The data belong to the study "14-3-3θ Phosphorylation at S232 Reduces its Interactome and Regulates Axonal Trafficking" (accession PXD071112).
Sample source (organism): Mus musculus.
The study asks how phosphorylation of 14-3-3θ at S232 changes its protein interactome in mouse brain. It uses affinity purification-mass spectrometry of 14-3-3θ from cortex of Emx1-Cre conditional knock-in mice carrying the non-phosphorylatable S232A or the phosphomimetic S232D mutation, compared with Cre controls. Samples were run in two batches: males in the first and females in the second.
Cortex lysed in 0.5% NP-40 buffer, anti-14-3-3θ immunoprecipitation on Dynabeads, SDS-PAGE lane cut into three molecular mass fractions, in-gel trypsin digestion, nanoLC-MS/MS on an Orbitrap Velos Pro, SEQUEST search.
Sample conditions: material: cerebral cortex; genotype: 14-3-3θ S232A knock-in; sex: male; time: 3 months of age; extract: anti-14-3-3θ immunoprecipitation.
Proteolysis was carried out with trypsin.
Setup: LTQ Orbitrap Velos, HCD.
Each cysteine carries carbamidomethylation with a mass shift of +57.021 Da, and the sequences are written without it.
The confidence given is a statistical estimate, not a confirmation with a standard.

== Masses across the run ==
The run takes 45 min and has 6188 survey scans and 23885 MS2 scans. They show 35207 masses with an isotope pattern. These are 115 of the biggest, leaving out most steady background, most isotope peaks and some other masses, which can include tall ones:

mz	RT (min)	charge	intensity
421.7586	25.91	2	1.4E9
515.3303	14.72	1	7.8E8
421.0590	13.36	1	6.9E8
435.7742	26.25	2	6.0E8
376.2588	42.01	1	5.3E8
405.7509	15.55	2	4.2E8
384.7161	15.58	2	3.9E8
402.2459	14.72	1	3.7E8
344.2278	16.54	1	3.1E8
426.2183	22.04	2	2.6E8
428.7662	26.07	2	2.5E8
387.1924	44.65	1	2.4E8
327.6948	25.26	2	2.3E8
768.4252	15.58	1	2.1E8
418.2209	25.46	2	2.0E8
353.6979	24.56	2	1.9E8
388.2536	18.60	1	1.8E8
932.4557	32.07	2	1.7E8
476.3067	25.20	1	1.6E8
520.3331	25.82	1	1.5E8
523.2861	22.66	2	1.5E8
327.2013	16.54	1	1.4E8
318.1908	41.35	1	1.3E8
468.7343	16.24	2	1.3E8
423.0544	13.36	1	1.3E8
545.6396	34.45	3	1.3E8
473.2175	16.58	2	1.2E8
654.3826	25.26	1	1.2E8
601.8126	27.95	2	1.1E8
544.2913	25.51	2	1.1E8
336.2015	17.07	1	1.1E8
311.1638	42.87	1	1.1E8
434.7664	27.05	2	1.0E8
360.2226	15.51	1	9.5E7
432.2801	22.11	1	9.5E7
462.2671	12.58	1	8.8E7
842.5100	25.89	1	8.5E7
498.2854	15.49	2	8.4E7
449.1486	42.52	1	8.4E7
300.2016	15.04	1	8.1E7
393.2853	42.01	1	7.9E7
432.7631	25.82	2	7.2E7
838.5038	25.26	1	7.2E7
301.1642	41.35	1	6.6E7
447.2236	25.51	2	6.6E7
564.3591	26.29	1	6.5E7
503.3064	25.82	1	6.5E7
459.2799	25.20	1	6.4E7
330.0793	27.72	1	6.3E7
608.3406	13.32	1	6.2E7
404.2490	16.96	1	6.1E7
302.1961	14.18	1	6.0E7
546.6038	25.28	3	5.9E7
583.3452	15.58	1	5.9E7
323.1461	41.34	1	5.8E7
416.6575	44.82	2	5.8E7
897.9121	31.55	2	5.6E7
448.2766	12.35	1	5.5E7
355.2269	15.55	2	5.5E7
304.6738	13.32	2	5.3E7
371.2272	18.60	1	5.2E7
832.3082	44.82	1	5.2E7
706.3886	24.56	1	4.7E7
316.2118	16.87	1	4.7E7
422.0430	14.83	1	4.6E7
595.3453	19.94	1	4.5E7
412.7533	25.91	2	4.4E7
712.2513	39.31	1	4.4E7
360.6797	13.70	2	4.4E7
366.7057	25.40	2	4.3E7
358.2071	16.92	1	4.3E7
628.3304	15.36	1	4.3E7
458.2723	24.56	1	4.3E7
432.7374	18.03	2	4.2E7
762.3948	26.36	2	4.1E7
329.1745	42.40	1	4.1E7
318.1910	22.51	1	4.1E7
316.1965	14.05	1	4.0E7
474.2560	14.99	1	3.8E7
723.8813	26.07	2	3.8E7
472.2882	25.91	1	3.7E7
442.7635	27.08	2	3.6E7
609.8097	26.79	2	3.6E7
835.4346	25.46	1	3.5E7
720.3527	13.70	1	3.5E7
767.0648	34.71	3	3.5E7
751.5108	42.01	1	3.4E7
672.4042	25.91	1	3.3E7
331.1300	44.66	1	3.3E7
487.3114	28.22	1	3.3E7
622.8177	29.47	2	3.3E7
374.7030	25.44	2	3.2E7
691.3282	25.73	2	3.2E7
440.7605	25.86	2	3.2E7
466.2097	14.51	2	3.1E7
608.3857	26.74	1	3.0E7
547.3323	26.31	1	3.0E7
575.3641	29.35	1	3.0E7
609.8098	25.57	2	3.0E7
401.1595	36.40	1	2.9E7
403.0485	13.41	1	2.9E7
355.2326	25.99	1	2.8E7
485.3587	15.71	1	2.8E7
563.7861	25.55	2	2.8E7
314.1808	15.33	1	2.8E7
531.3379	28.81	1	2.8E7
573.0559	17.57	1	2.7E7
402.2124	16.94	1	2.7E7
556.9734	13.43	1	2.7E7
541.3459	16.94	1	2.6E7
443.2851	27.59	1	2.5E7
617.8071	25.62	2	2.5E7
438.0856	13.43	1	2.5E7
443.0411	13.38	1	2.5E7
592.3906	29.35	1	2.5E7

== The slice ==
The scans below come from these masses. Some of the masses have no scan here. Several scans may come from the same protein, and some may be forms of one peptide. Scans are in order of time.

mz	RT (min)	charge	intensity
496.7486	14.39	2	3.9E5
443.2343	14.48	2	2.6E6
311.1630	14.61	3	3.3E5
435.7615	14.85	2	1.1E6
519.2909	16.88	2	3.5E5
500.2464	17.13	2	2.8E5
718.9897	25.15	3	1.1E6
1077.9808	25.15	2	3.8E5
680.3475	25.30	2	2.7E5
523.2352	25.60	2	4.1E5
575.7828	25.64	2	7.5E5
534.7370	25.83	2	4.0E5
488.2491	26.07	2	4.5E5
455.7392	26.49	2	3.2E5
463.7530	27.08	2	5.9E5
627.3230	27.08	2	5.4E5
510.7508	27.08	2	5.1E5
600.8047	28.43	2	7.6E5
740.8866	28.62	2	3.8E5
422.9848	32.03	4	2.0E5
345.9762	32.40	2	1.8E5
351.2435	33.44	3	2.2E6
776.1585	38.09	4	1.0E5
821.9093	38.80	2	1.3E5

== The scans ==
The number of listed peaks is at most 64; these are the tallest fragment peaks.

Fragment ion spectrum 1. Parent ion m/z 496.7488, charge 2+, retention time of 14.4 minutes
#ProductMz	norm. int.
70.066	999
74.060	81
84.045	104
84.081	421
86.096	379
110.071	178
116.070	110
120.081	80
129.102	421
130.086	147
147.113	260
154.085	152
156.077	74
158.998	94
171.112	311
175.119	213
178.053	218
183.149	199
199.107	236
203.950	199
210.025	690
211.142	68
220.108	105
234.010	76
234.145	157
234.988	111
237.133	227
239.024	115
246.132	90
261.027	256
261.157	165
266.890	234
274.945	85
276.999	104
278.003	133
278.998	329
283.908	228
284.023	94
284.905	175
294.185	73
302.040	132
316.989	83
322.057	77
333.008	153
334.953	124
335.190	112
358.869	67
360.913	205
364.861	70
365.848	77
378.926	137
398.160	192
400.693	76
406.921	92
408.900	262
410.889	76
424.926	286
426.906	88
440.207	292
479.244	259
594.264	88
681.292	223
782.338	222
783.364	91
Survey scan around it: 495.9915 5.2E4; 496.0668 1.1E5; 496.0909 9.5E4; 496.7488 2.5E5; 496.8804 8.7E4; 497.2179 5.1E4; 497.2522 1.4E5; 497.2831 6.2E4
Match: LPTSDGSTSK
Confidence: 99%
Also possible: nothing close
From: E3 ubiquitin-protein ligase MYCBP2 (Mycbp2, Q7TPH6)
Labelled peaks: imm P at 70.066 | imm T at 74.060 | imm K-NH3 at 84.081 | imm L/I at 86.096 | y_1-H2O at 129.102 | y_1-NH3 at 130.086 | y_1 at 147.113 | a_2 at 183.149 | b_2 at 211.142 | y_2 at 234.145 | b_3-H2O at 294.185 | y_3 at 335.190 | y_9 2+ at 440.207 | y_5 at 479.244 | y_6 at 594.264 | y_7 at 681.292 | y_8 at 782.338

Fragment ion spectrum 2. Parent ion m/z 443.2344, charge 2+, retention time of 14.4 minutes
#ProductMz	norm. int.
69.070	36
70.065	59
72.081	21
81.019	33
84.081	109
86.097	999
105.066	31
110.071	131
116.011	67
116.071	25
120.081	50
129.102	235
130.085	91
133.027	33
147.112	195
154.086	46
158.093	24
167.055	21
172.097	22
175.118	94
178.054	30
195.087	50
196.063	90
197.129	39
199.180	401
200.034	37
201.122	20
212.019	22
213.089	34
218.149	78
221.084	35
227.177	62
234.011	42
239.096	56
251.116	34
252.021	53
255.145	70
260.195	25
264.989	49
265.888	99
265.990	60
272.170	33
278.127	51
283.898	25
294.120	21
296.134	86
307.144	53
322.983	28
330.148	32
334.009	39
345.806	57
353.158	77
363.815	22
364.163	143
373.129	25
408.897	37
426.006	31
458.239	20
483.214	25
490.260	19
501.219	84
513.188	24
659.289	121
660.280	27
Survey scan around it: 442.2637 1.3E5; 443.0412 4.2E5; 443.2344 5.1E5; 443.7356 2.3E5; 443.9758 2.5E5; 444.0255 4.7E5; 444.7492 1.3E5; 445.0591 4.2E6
Match: IISAHGCK
Confidence: 98%
Also possible: nothing close
From: Sodium/potassium-transporting ATPase subunit alpha-3 (Atp1a3, Q6PIC6)
Labelled peaks: imm K-NH3 at 84.081 | imm L/I at 86.097 | imm H at 110.071 | y_1-H2O at 129.102 | y_1-NH3 at 130.085 | y_1 at 147.112 | internal HG at 195.087 | a_2 at 199.180 | internal IS at 201.122 | b_2 at 227.177 | y_4 2+ at 251.116 | internal SAH at 296.134 | y_2 at 307.144 | y_6 2+ at 330.148 | internal SAHG at 353.158 | y_3 at 364.163 | y_4-H2O at 483.214 | y_4 at 501.219 | y_6 at 659.289

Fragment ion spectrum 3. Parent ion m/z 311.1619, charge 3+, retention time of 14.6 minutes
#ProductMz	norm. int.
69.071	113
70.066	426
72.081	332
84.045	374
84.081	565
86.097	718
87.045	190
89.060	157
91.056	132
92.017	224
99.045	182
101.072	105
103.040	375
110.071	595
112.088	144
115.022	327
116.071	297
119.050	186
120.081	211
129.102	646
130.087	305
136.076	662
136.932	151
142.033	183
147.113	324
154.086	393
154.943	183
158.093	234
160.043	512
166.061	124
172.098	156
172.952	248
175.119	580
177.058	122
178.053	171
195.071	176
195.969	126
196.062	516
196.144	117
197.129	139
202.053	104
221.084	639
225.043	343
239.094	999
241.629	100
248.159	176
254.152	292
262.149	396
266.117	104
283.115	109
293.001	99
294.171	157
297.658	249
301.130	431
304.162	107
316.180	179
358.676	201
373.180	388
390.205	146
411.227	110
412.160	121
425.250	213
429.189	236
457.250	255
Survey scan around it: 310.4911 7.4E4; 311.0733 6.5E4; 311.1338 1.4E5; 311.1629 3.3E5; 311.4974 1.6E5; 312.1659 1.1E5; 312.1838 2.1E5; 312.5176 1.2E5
Match: YHQLQSR
Confidence: 90%
Also possible: nothing close
From: SLIT-ROBO Rho GTPase-activating protein 3 (Srgap3, Q812A2)
Labelled peaks: imm Q-NH3 at 84.045 | imm L/I at 86.097 | imm Q at 101.072 | imm H at 110.071 | imm R-NH3 at 112.088 | imm Y at 136.076 | y_1-NH3 at 158.093 | y_1 at 175.119 | y_2 at 262.149 | b_2 at 301.130 | y_5 2+ at 316.180 | y_3-NH3 at 373.180 | y_3 at 390.205 | b_3-NH3 at 412.160 | b_3 at 429.189

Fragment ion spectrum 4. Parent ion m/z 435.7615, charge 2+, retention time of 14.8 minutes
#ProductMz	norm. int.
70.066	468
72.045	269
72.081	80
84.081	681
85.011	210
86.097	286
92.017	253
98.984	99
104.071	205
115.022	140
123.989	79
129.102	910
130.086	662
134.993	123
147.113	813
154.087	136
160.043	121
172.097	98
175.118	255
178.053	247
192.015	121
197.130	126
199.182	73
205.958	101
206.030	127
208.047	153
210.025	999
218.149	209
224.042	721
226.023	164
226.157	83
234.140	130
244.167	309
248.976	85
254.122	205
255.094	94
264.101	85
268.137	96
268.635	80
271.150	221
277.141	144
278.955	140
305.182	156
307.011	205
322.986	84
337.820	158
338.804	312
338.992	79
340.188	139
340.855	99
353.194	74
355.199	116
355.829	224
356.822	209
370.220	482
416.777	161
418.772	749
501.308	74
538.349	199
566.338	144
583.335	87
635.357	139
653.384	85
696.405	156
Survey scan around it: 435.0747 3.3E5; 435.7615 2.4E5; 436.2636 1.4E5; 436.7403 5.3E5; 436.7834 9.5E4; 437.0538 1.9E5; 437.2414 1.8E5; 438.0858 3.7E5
Match: NRVPVSAK
Confidence: 99%
Also possible: nothing close
From: Rho guanine nucleotide exchange factor TIAM2 (Tiam2, Q6ZPF3)
Labelled peaks: imm P at 70.066 | imm V at 72.081 | imm K-NH3 at 84.081 | y_1-H2O at 129.102 | y_1-NH3 at 130.086 | y_1 at 147.113 | y_2 at 218.149 | b_4 2+ at 234.140 | b_2-NH3 at 254.122 | b_2 at 271.150 | y_3 at 305.182 | b_3-NH3 at 353.194 | internal PVSA at 355.199 | b_3 at 370.220 | y_5 at 501.308 | a_5 at 538.349 | b_5 at 566.338 | y_6-NH3 at 583.335 | b_6-H2O at 635.357 | b_6 at 653.384

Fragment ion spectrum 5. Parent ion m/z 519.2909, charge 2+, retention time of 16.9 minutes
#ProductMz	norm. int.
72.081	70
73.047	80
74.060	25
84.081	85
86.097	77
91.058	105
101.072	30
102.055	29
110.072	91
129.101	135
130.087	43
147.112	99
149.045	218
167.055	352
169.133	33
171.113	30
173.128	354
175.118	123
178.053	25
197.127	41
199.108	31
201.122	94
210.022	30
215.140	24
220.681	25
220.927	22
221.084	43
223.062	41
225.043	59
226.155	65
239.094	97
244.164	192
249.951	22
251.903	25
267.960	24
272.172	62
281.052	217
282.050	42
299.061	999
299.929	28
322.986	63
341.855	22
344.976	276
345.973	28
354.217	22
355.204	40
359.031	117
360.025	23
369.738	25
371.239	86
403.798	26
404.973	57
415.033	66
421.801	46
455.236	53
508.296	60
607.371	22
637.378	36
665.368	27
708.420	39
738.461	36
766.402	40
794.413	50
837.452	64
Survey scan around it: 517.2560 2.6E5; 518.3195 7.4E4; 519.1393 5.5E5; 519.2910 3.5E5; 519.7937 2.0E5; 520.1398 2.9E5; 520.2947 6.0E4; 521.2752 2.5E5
Match: TVETVHPVR
Confidence: 98%
Also possible: nothing close
From: HECT domain E3 ubiquitin protein ligase 4 (Hectd4, E9Q2E4)
Labelled peaks: imm V at 72.081 | a_1 at 74.060 | imm E at 102.055 | imm H at 110.072 | a_2 at 173.128 | y_1 at 175.118 | b_2 at 201.122 | y_3 at 371.239 | y_4 at 508.296 | y_5 at 607.371 | y_7 at 837.452

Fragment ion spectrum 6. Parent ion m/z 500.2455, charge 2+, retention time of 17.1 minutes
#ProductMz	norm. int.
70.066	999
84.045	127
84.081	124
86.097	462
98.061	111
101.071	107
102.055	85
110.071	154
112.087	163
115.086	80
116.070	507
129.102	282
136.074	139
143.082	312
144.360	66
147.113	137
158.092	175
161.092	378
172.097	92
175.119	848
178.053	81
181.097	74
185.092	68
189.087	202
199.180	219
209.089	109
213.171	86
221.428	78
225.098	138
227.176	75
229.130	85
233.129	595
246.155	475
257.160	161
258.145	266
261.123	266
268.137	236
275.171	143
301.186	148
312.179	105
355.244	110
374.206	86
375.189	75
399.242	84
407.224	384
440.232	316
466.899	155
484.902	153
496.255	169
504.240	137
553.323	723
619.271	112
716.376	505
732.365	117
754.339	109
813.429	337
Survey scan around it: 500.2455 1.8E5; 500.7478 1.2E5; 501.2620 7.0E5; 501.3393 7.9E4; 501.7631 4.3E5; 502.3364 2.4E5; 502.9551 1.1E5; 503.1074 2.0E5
Match: [Gln->pyro-Glu]-QRLDEEAR
Confidence: 99%
Also possible: nothing close
From: Neurofilament heavy polypeptide (Nefh, P19246)
Labelled peaks: a_1 at 84.045 | imm L/I at 86.097 | imm Q at 101.071 | imm E at 102.055 | imm R-NH3 at 112.087 | y_1-NH3 at 158.092 | y_1 at 175.119 | y_2-NH3 at 229.130 | y_2 at 246.155 | b_2 at 268.137 | b_4 at 496.255 | y_4 at 504.240 | y_5 at 619.271 | y_6 at 732.365 | b_6 at 754.339

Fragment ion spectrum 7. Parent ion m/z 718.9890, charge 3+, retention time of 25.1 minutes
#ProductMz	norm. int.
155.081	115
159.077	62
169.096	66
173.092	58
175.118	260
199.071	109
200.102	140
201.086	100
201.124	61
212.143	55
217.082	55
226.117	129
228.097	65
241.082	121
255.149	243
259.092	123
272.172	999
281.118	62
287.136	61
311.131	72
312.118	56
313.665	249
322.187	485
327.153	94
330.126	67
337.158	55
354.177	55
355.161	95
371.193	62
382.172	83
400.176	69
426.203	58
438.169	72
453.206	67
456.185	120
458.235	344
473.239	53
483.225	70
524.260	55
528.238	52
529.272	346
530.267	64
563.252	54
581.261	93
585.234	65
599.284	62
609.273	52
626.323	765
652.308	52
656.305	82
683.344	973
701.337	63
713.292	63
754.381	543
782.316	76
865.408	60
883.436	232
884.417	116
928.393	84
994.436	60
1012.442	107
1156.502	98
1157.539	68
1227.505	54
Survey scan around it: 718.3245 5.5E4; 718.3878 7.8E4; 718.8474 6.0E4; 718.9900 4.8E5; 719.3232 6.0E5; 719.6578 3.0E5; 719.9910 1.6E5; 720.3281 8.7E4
Match: GAASGPSAAEEAGSEEAGPAGEPR
Confidence: 99%
Also possible: nothing close
From: Potassium/sodium hyperpolarization-activated cyclic nucleotide-gated channel 2 (Hcn2, O88703)
Labelled peaks: internal GP at 155.081 | internal AS at 159.077 | internal PA at 169.096 | internal AE-CO at 173.092 | y_1 at 175.118 | internal SE-H2O at 199.071 | b_3 at 200.102 | internal AE at 201.086 | internal SE at 217.082 | internal AGP at 226.117 | internal EE-H2O at 241.082 | y_2-NH3 at 255.149 | internal EE at 259.092 | y_2 at 272.172 | b_4 at 287.136 | internal AEE-H2O at 312.118 | y_6 2+ at 313.665 | internal AEE at 330.126 | internal EAGP at 355.161 | y_4 at 458.235 | b_7 at 528.238 | y_5 at 529.272 | b_8-H2O at 581.261 | b_8 at 599.284 | y_6 at 626.323 | b_9-H2O at 652.308 | y_7 at 683.344 | y_8 at 754.381 | y_9-H2O at 865.408 | y_9 at 883.436 | b_11 at 928.393 | y_12 at 1156.502

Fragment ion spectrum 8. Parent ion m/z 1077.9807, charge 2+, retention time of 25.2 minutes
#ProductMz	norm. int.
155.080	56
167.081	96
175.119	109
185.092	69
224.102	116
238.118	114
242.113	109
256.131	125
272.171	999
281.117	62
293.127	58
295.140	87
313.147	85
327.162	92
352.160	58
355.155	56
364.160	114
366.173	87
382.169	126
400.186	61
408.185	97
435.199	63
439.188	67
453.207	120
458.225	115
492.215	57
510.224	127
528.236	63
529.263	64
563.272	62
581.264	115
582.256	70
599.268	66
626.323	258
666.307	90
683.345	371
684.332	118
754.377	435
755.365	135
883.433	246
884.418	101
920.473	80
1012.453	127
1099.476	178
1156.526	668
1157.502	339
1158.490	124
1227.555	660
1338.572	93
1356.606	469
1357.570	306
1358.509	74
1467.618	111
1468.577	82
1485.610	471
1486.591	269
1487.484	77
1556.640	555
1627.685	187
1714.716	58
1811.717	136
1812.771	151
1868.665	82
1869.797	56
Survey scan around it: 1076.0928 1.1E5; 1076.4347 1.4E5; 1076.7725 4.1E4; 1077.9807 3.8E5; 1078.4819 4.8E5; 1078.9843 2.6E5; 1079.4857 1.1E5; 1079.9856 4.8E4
The same neutral mass as scan 7, at another charge and at about the same time. Recurring here: scan 7's y_1, y_2, y_5, y_6, y_7, y_8, y_9 and y_12.
Match: GAASGPSAAEEAGSEEAGPAGEPR
Confidence: 99%
Also possible: nothing close
From: Potassium/sodium hyperpolarization-activated cyclic nucleotide-gated channel 2 (Hcn2, O88703)
Labelled peaks: internal GP at 155.080 | internal PS-H2O at 167.081 | y_1 at 175.119 | internal PS at 185.092 | internal SGP-H2O at 224.102 | internal SGP at 242.113 | y_2 at 272.171 | internal ASGP at 313.147 | b_7-H2O at 510.224 | b_7 at 528.236 | y_5 at 529.263 | b_8-H2O at 581.264 | b_8 at 599.268 | y_6 at 626.323 | y_7 at 683.345 | y_8 at 754.377 | y_9 at 883.433 | y_10 at 1012.453 | y_12 at 1156.526 | y_13 at 1227.555 | y_14-H2O at 1338.572 | y_14 at 1356.606 | y_15-H2O at 1467.618

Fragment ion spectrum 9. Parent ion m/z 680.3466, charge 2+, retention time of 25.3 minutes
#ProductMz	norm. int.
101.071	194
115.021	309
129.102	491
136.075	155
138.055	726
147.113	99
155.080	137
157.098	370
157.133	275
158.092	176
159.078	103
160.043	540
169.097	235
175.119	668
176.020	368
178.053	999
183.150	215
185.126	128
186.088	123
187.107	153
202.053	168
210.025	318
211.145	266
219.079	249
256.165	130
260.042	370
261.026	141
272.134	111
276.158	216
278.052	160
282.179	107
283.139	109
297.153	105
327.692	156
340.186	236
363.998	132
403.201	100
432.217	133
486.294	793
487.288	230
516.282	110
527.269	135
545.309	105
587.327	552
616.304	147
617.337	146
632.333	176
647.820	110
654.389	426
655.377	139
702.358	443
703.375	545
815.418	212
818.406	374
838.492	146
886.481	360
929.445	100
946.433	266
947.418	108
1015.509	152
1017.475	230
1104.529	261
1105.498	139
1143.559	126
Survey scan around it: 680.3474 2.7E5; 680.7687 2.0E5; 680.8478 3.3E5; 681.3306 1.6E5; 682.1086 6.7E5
Match: GVVSAQDASLQER
Confidence: 99%
Also possible: nothing close
From: Centriolar coiled-coil protein of 110 kDa (Ccp110, Q7TSH4)
Labelled peaks: imm Q at 101.071 | a_2 at 129.102 | b_2 at 157.098 | y_1-NH3 at 158.092 | y_1 at 175.119 | b_3 at 256.165 | y_3 at 432.217 | y_4 at 545.309 | y_5 at 632.333 | y_6 at 703.375 | y_7 at 818.406 | y_8-NH3 at 929.445 | y_10 at 1104.529

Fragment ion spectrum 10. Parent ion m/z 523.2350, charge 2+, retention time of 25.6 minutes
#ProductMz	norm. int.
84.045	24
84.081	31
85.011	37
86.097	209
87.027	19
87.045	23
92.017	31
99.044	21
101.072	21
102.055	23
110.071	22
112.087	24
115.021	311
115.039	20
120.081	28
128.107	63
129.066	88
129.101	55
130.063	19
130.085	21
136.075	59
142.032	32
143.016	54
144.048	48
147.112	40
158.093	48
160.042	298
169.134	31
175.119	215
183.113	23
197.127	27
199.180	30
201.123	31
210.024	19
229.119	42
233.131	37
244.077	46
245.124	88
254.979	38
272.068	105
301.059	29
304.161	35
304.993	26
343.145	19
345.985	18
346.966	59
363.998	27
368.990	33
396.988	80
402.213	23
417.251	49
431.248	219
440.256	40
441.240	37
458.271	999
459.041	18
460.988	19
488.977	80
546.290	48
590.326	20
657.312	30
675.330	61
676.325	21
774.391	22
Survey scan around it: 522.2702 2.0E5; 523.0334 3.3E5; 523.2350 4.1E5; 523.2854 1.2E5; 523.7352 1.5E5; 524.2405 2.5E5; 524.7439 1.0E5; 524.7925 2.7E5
Match: [Gln->pyro-Glu]-QCVEEIER
Confidence: 99%
Also possible: nothing close
From: Breakpoint cluster region protein (Bcr, Q6PAJ1)
Labelled peaks: a_1 at 84.045 | imm L/I at 86.097 | imm Q at 101.072 | imm E at 102.055 | imm R-NH3 at 112.087 | y_1-NH3 at 158.093 | y_1 at 175.119 | a_2 at 244.077 | b_2 at 272.068 | y_2 at 304.161 | a_3 at 343.145 | y_3 at 417.251 | y_4 at 546.290 | y_5-H2O at 657.312 | y_5 at 675.330 | y_6 at 774.391

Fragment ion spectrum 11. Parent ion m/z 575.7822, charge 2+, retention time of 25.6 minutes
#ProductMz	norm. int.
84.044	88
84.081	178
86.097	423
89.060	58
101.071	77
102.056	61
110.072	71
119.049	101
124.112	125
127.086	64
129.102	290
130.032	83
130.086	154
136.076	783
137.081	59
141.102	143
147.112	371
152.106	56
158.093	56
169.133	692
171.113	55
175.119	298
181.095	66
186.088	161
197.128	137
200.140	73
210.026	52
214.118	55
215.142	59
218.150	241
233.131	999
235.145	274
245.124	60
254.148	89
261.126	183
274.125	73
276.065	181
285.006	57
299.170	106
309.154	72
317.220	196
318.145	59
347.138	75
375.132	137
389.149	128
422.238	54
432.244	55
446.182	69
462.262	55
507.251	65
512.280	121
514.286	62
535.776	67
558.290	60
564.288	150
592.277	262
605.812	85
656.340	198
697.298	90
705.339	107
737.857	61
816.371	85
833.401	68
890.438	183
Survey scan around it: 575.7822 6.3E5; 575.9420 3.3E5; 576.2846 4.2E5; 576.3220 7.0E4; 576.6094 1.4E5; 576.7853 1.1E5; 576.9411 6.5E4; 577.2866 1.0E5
Match: M[Oxidation]IGQICDVAK
Confidence: 99%
Also possible: nothing close
From: Tuberin (Tsc2, Q61037)
Labelled peaks: imm Q-NH3 at 84.044 | imm K-NH3 at 84.081 | imm L/I at 86.097 | imm Q at 101.071 | y_1-H2O at 129.102 | y_1-NH3 at 130.086 | y_1 at 147.112 | b_2-CH4SO at 197.128 | y_2-H2O at 200.140 | y_2 at 218.150 | a_2 at 233.131 | b_3-CH4SO at 254.148 | b_2 at 261.126 | internal IGQ at 299.170 | y_3 at 317.220 | b_3 at 318.145 | internal CDV at 375.132 | internal ICD at 389.149 | y_4 at 432.244 | y_5 at 592.277 | y_8 at 890.438

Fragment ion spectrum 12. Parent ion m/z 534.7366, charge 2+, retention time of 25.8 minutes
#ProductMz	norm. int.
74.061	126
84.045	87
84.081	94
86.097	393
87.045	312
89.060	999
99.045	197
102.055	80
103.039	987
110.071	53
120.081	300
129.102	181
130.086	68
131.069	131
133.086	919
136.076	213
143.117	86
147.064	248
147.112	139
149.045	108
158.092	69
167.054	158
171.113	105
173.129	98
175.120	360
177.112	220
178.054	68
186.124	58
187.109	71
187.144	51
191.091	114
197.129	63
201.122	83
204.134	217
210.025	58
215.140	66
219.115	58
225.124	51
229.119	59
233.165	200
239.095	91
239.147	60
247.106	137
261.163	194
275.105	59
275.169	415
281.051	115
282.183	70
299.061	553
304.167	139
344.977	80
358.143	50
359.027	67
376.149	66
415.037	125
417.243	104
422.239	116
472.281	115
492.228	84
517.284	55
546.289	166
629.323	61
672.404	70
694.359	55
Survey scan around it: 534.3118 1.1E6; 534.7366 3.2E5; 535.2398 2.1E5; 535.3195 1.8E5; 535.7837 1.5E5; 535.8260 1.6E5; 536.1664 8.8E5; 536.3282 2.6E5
Match: [Gln->pyro-Glu]-QYTM[Oxidation]ELER
Confidence: 99%
Also possible: nothing close
From: UDP-N-acetylglucosamine--peptide N-acetylglucosaminyltransferase 110 kDa subunit (Ogt, Q8CGY8)
Labelled peaks: imm T at 74.061 | a_1 at 84.045 | imm L/I at 86.097 | imm E at 102.055 | imm Y at 136.076 | y_1-NH3 at 158.092 | y_1 at 175.120 | a_2 at 247.106 | b_2 at 275.105 | y_2 at 304.167 | b_3-H2O at 358.143 | b_3 at 376.149 | y_3 at 417.243 | y_4 at 546.289 | y_5-CH4SO at 629.323

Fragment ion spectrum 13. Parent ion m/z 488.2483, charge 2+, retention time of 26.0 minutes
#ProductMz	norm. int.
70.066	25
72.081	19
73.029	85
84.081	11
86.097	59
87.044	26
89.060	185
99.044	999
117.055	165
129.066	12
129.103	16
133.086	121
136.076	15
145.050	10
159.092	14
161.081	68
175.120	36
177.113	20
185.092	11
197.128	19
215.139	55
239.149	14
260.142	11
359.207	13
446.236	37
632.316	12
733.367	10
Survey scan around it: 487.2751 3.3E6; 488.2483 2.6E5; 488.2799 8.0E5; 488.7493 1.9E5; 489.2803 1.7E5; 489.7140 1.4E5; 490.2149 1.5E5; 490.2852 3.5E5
Match: EITWSPSR
Confidence: 90%
Also possible: nothing close
From: HECT domain E3 ubiquitin protein ligase 4 (Hectd4, E9Q2E4)
Labelled peaks: imm P at 70.066 | imm L/I at 86.097 | imm W at 159.092 | y_1 at 175.120 | a_2 at 215.139 | y_3 at 359.207 | y_4 at 446.236 | y_5 at 632.316 | y_6 at 733.367

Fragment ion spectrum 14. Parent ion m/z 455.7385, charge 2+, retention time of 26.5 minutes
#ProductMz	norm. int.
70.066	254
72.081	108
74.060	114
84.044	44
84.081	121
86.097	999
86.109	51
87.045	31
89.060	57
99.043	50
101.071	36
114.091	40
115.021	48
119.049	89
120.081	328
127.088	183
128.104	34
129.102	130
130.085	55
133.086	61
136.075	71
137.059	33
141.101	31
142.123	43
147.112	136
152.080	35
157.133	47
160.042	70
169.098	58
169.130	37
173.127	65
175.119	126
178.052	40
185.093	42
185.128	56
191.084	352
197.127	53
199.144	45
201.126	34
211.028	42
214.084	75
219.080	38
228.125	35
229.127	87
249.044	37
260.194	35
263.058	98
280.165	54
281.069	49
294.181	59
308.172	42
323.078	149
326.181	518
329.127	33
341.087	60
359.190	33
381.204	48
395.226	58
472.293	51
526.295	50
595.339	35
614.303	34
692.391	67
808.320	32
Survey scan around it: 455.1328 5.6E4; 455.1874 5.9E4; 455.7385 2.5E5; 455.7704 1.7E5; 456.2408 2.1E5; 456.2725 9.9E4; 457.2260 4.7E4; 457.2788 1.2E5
Match: M[Oxidation]APSLTFK
Confidence: 98%
Also possible: nothing close
From: Neurofibromin (Nf1, Q04690)
Labelled peaks: imm P at 70.066 | imm T at 74.060 | imm K-NH3 at 84.081 | imm L/I at 86.097 | imm F at 120.081 | y_1-H2O at 129.102 | y_1-NH3 at 130.085 | y_1 at 147.112 | a_2 at 191.084 | b_2 at 219.080 | y_2 at 294.181 | y_3 at 395.226 | y_5 at 595.339 | y_6 at 692.391

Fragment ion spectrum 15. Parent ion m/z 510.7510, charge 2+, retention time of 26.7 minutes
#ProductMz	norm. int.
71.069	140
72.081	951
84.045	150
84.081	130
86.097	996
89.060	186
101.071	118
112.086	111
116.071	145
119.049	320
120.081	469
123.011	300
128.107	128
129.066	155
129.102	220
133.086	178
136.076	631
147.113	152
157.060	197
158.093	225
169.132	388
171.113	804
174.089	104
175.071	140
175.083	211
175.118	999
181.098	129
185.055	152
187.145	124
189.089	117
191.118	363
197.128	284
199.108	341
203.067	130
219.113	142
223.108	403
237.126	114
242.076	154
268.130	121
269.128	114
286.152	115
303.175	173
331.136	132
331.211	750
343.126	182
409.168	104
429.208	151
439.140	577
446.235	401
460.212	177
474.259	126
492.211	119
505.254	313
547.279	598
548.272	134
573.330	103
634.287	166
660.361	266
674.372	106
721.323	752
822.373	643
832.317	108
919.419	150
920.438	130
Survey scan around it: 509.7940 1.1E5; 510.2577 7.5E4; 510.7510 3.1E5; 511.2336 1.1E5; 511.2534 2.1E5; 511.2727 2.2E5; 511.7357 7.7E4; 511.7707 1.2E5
Match: no confident match

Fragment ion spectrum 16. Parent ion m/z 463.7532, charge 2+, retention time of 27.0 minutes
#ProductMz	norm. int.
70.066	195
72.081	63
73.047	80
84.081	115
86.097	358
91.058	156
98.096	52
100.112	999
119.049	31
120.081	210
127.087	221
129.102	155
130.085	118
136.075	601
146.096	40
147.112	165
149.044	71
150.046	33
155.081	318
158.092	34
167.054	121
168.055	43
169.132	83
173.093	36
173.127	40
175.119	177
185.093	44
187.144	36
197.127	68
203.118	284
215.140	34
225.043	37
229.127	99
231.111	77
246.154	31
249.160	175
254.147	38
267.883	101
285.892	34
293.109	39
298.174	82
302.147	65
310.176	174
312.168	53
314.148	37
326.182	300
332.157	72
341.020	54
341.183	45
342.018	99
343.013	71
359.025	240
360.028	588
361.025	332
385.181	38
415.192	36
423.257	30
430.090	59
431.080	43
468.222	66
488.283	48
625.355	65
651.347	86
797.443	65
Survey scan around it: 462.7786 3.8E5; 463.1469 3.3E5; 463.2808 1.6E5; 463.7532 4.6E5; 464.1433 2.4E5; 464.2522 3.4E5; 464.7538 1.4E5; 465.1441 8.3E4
Match: [Delta:H(2)C(2)]-AGFTTIYK
Confidence: 85%
Also possible: nothing close
From: Leucine-rich glioma-inactivated protein 1 (Lgi1, Q9JIA1)
Labelled peaks: a_1 at 70.066 | imm K-NH3 at 84.081 | imm L/I at 86.097 | imm F at 120.081 | a_2 at 127.087 | y_1-H2O at 129.102 | y_1-NH3 at 130.085 | imm Y at 136.075 | y_1 at 147.112 | b_2 at 155.081 | y_4-NH3 2+ at 254.147 | b_3 at 302.147 | y_2 at 310.176 | b_4-H2O at 385.181 | y_3 at 423.257 | y_5 at 625.355

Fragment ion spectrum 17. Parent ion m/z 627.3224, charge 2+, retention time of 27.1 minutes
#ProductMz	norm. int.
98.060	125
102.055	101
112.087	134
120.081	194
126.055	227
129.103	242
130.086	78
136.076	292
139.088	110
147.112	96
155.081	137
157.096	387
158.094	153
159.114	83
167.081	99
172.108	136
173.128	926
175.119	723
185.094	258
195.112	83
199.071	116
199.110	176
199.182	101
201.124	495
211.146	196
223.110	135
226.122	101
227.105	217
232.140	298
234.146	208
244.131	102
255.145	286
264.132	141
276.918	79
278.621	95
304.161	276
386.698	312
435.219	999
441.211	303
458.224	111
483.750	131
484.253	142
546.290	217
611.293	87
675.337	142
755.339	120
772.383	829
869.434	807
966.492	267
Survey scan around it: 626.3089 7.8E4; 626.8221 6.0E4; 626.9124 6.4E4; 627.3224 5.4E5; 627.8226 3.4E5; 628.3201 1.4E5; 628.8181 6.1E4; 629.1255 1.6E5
Match: SLSPPPELEER
Confidence: 99%
Also possible: nothing close
From: Tuberin (Tsc2, Q61037)
Labelled peaks: imm E at 102.055 | imm R-NH3 at 112.087 | internal SP-CO at 157.096 | y_1-NH3 at 158.094 | internal SP-H2O at 167.081 | a_2 at 173.128 | y_1 at 175.119 | internal SP at 185.094 | internal PP at 195.112 | internal PE-CO at 199.110 | b_2 at 201.124 | internal PE at 227.105 | y_2 at 304.161 | y_6 2+ at 386.698 | y_7 2+ at 435.219 | y_8 2+ at 483.750 | y_8 2+ M+1 at 484.253 | y_4 at 546.290 | y_5 at 675.337 | y_6 at 772.383 | y_7 at 869.434 | y_8 at 966.492

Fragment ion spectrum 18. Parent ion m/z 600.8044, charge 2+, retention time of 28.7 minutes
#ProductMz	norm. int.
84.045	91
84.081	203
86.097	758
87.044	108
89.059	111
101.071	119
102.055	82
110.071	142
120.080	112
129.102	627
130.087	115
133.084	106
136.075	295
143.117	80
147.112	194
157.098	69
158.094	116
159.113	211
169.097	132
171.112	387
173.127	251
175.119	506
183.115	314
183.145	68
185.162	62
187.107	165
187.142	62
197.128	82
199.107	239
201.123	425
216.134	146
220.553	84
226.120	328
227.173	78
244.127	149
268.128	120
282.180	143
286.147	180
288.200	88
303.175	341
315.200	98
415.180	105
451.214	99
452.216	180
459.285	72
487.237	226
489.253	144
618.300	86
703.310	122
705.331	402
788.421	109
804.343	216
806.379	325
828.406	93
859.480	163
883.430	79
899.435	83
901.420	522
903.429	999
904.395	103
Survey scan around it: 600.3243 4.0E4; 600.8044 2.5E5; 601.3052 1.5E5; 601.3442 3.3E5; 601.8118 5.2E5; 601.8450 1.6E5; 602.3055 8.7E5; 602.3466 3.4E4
Match: none found

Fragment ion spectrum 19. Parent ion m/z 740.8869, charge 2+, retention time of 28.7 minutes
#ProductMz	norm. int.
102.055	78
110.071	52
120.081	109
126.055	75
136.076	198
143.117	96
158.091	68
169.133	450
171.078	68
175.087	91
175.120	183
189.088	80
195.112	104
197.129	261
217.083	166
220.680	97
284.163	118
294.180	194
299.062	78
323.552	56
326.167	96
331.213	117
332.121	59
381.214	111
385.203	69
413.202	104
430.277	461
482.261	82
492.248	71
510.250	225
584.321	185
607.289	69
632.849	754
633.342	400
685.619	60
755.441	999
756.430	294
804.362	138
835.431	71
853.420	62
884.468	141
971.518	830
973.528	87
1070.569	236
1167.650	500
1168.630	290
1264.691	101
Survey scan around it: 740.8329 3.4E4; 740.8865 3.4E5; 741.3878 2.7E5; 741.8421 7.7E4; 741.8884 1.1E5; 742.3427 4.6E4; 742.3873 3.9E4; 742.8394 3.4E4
Match: SEPPVSEPLDVVGR
Confidence: 99%
Also possible: nothing close
From: Phosphofurin acidic cluster sorting protein 1 (Pacs1, Q8K212)
Labelled peaks: imm E at 102.055 | y_1-NH3 at 158.091 | internal PV-CO at 169.133 | y_1 at 175.120 | a_2 at 189.088 | internal PP at 195.112 | internal PV at 197.129 | b_2 at 217.083 | internal PVS at 284.163 | internal PPV at 294.180 | y_3 at 331.213 | internal PPVS at 381.214 | internal PVSE at 413.202 | y_4 at 430.277 | a_5 at 482.261 | b_5-H2O at 492.248 | b_5 at 510.250 | y_11 2+ at 584.321 | y_12 2+ at 632.849 | y_7 at 755.441 | y_8 at 884.468 | y_9 at 971.518 | y_10 at 1070.569 | y_11 at 1167.650 | y_12 at 1264.691

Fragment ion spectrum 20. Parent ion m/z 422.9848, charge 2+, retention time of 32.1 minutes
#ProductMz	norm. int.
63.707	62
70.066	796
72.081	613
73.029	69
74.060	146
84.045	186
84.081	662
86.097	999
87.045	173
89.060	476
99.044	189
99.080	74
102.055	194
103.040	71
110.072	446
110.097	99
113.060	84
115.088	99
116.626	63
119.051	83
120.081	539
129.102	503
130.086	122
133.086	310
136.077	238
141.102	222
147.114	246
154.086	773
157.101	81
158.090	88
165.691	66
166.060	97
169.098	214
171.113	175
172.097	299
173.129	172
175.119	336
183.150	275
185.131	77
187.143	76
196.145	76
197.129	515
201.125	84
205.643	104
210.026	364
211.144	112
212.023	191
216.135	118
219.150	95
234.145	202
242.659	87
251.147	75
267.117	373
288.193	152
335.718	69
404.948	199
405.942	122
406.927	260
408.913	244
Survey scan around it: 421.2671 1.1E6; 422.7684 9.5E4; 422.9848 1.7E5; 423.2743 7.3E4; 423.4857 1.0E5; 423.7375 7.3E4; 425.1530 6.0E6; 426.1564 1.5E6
Match: no confident match

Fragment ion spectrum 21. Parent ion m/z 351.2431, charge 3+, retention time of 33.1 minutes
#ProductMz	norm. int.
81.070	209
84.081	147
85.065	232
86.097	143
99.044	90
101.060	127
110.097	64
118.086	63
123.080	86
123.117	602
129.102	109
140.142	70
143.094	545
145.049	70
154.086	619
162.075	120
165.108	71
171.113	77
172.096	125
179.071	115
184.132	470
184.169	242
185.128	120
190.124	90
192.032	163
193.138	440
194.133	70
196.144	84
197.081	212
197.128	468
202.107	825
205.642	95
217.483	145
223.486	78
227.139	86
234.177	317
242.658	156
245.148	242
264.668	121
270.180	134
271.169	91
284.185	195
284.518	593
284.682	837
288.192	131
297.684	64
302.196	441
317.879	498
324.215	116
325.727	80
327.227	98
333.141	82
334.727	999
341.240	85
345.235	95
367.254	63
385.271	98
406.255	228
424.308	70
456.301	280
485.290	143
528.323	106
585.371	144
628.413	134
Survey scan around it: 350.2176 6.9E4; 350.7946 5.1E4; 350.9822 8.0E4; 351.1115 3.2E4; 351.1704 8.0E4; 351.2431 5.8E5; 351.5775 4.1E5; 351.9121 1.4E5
Match: no confident match

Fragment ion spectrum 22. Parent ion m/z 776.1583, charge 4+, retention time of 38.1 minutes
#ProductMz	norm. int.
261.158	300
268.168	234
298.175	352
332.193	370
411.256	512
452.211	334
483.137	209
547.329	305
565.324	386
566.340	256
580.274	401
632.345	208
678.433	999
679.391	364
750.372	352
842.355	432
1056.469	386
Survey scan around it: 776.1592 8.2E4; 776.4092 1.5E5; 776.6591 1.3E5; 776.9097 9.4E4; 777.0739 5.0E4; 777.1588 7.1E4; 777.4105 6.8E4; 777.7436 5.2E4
Match: unassigned

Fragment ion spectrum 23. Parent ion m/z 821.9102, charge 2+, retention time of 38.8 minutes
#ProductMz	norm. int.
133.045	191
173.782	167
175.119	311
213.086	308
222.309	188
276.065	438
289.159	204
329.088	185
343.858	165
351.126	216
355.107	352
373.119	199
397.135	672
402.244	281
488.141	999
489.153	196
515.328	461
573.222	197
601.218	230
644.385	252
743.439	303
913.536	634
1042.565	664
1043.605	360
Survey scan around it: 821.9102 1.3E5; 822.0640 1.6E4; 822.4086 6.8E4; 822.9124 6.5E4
Match: [Gln->pyro-Glu]-QTCDIEGLVELLNR
Confidence: 99%
Also possible: nothing close
From: Regulator of G-protein signaling 14 (Rgs14, P97492)
Labelled peaks: y_1 at 175.119 | b_2 at 213.086 | internal CD at 276.065 | y_2 at 289.159 | b_3-H2O at 355.107 | b_3 at 373.119 | y_3 at 402.244 | b_4 at 488.141 | y_4 at 515.328 | b_5 at 601.218 | y_5 at 644.385 | y_6 at 743.439 | y_8 at 913.536

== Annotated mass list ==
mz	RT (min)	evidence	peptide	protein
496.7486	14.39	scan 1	LPTSDGSTSK	Mycbp2
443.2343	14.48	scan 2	IISAHGCK	Atp1a3
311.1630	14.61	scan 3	YHQLQSR	Srgap3
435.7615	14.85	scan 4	NRVPVSAK	Tiam2
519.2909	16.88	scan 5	TVETVHPVR	Hectd4
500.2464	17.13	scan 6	[Gln->pyro-Glu]-QRLDEEAR	Nefh
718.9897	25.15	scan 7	GAASGPSAAEEAGSEEAGPAGEPR	Hcn2
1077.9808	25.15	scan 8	GAASGPSAAEEAGSEEAGPAGEPR	Hcn2
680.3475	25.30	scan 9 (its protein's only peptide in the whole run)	GVVSAQDASLQER	Ccp110 (rests on one peptide)
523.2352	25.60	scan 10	[Gln->pyro-Glu]-QCVEEIER	Bcr
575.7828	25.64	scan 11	M[Oxidation]IGQICDVAK	Tsc2
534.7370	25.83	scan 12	[Gln->pyro-Glu]-QYTM[Oxidation]ELER	Ogt
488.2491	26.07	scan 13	EITWSPSR	Hectd4
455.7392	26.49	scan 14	M[Oxidation]APSLTFK	Nf1
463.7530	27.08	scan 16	[Delta:H(2)C(2)]-AGFTTIYK	Lgi1
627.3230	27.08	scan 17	SLSPPPELEER	Tsc2
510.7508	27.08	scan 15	unknown	-
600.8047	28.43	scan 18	unknown	-
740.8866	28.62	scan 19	SEPPVSEPLDVVGR	Pacs1
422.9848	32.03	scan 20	unknown	-
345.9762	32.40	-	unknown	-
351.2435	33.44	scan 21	unknown	-
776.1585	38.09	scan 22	unknown	-
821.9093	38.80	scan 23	[Gln->pyro-Glu]-QTCDIEGLVELLNR	Rgs14

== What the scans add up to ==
- Scans 5 and 13: 2 peptides of HECT domain E3 ubiquitin protein ligase 4 (Hectd4, E9Q2E4). These scans cover residues 1069-1077 and 2362-2369 of its 4418 residues.
- Scans 11 and 17: 2 peptides of Tuberin (Tsc2, Q61037). These scans cover residues 60-69 and 538-548 of its 1814 residues.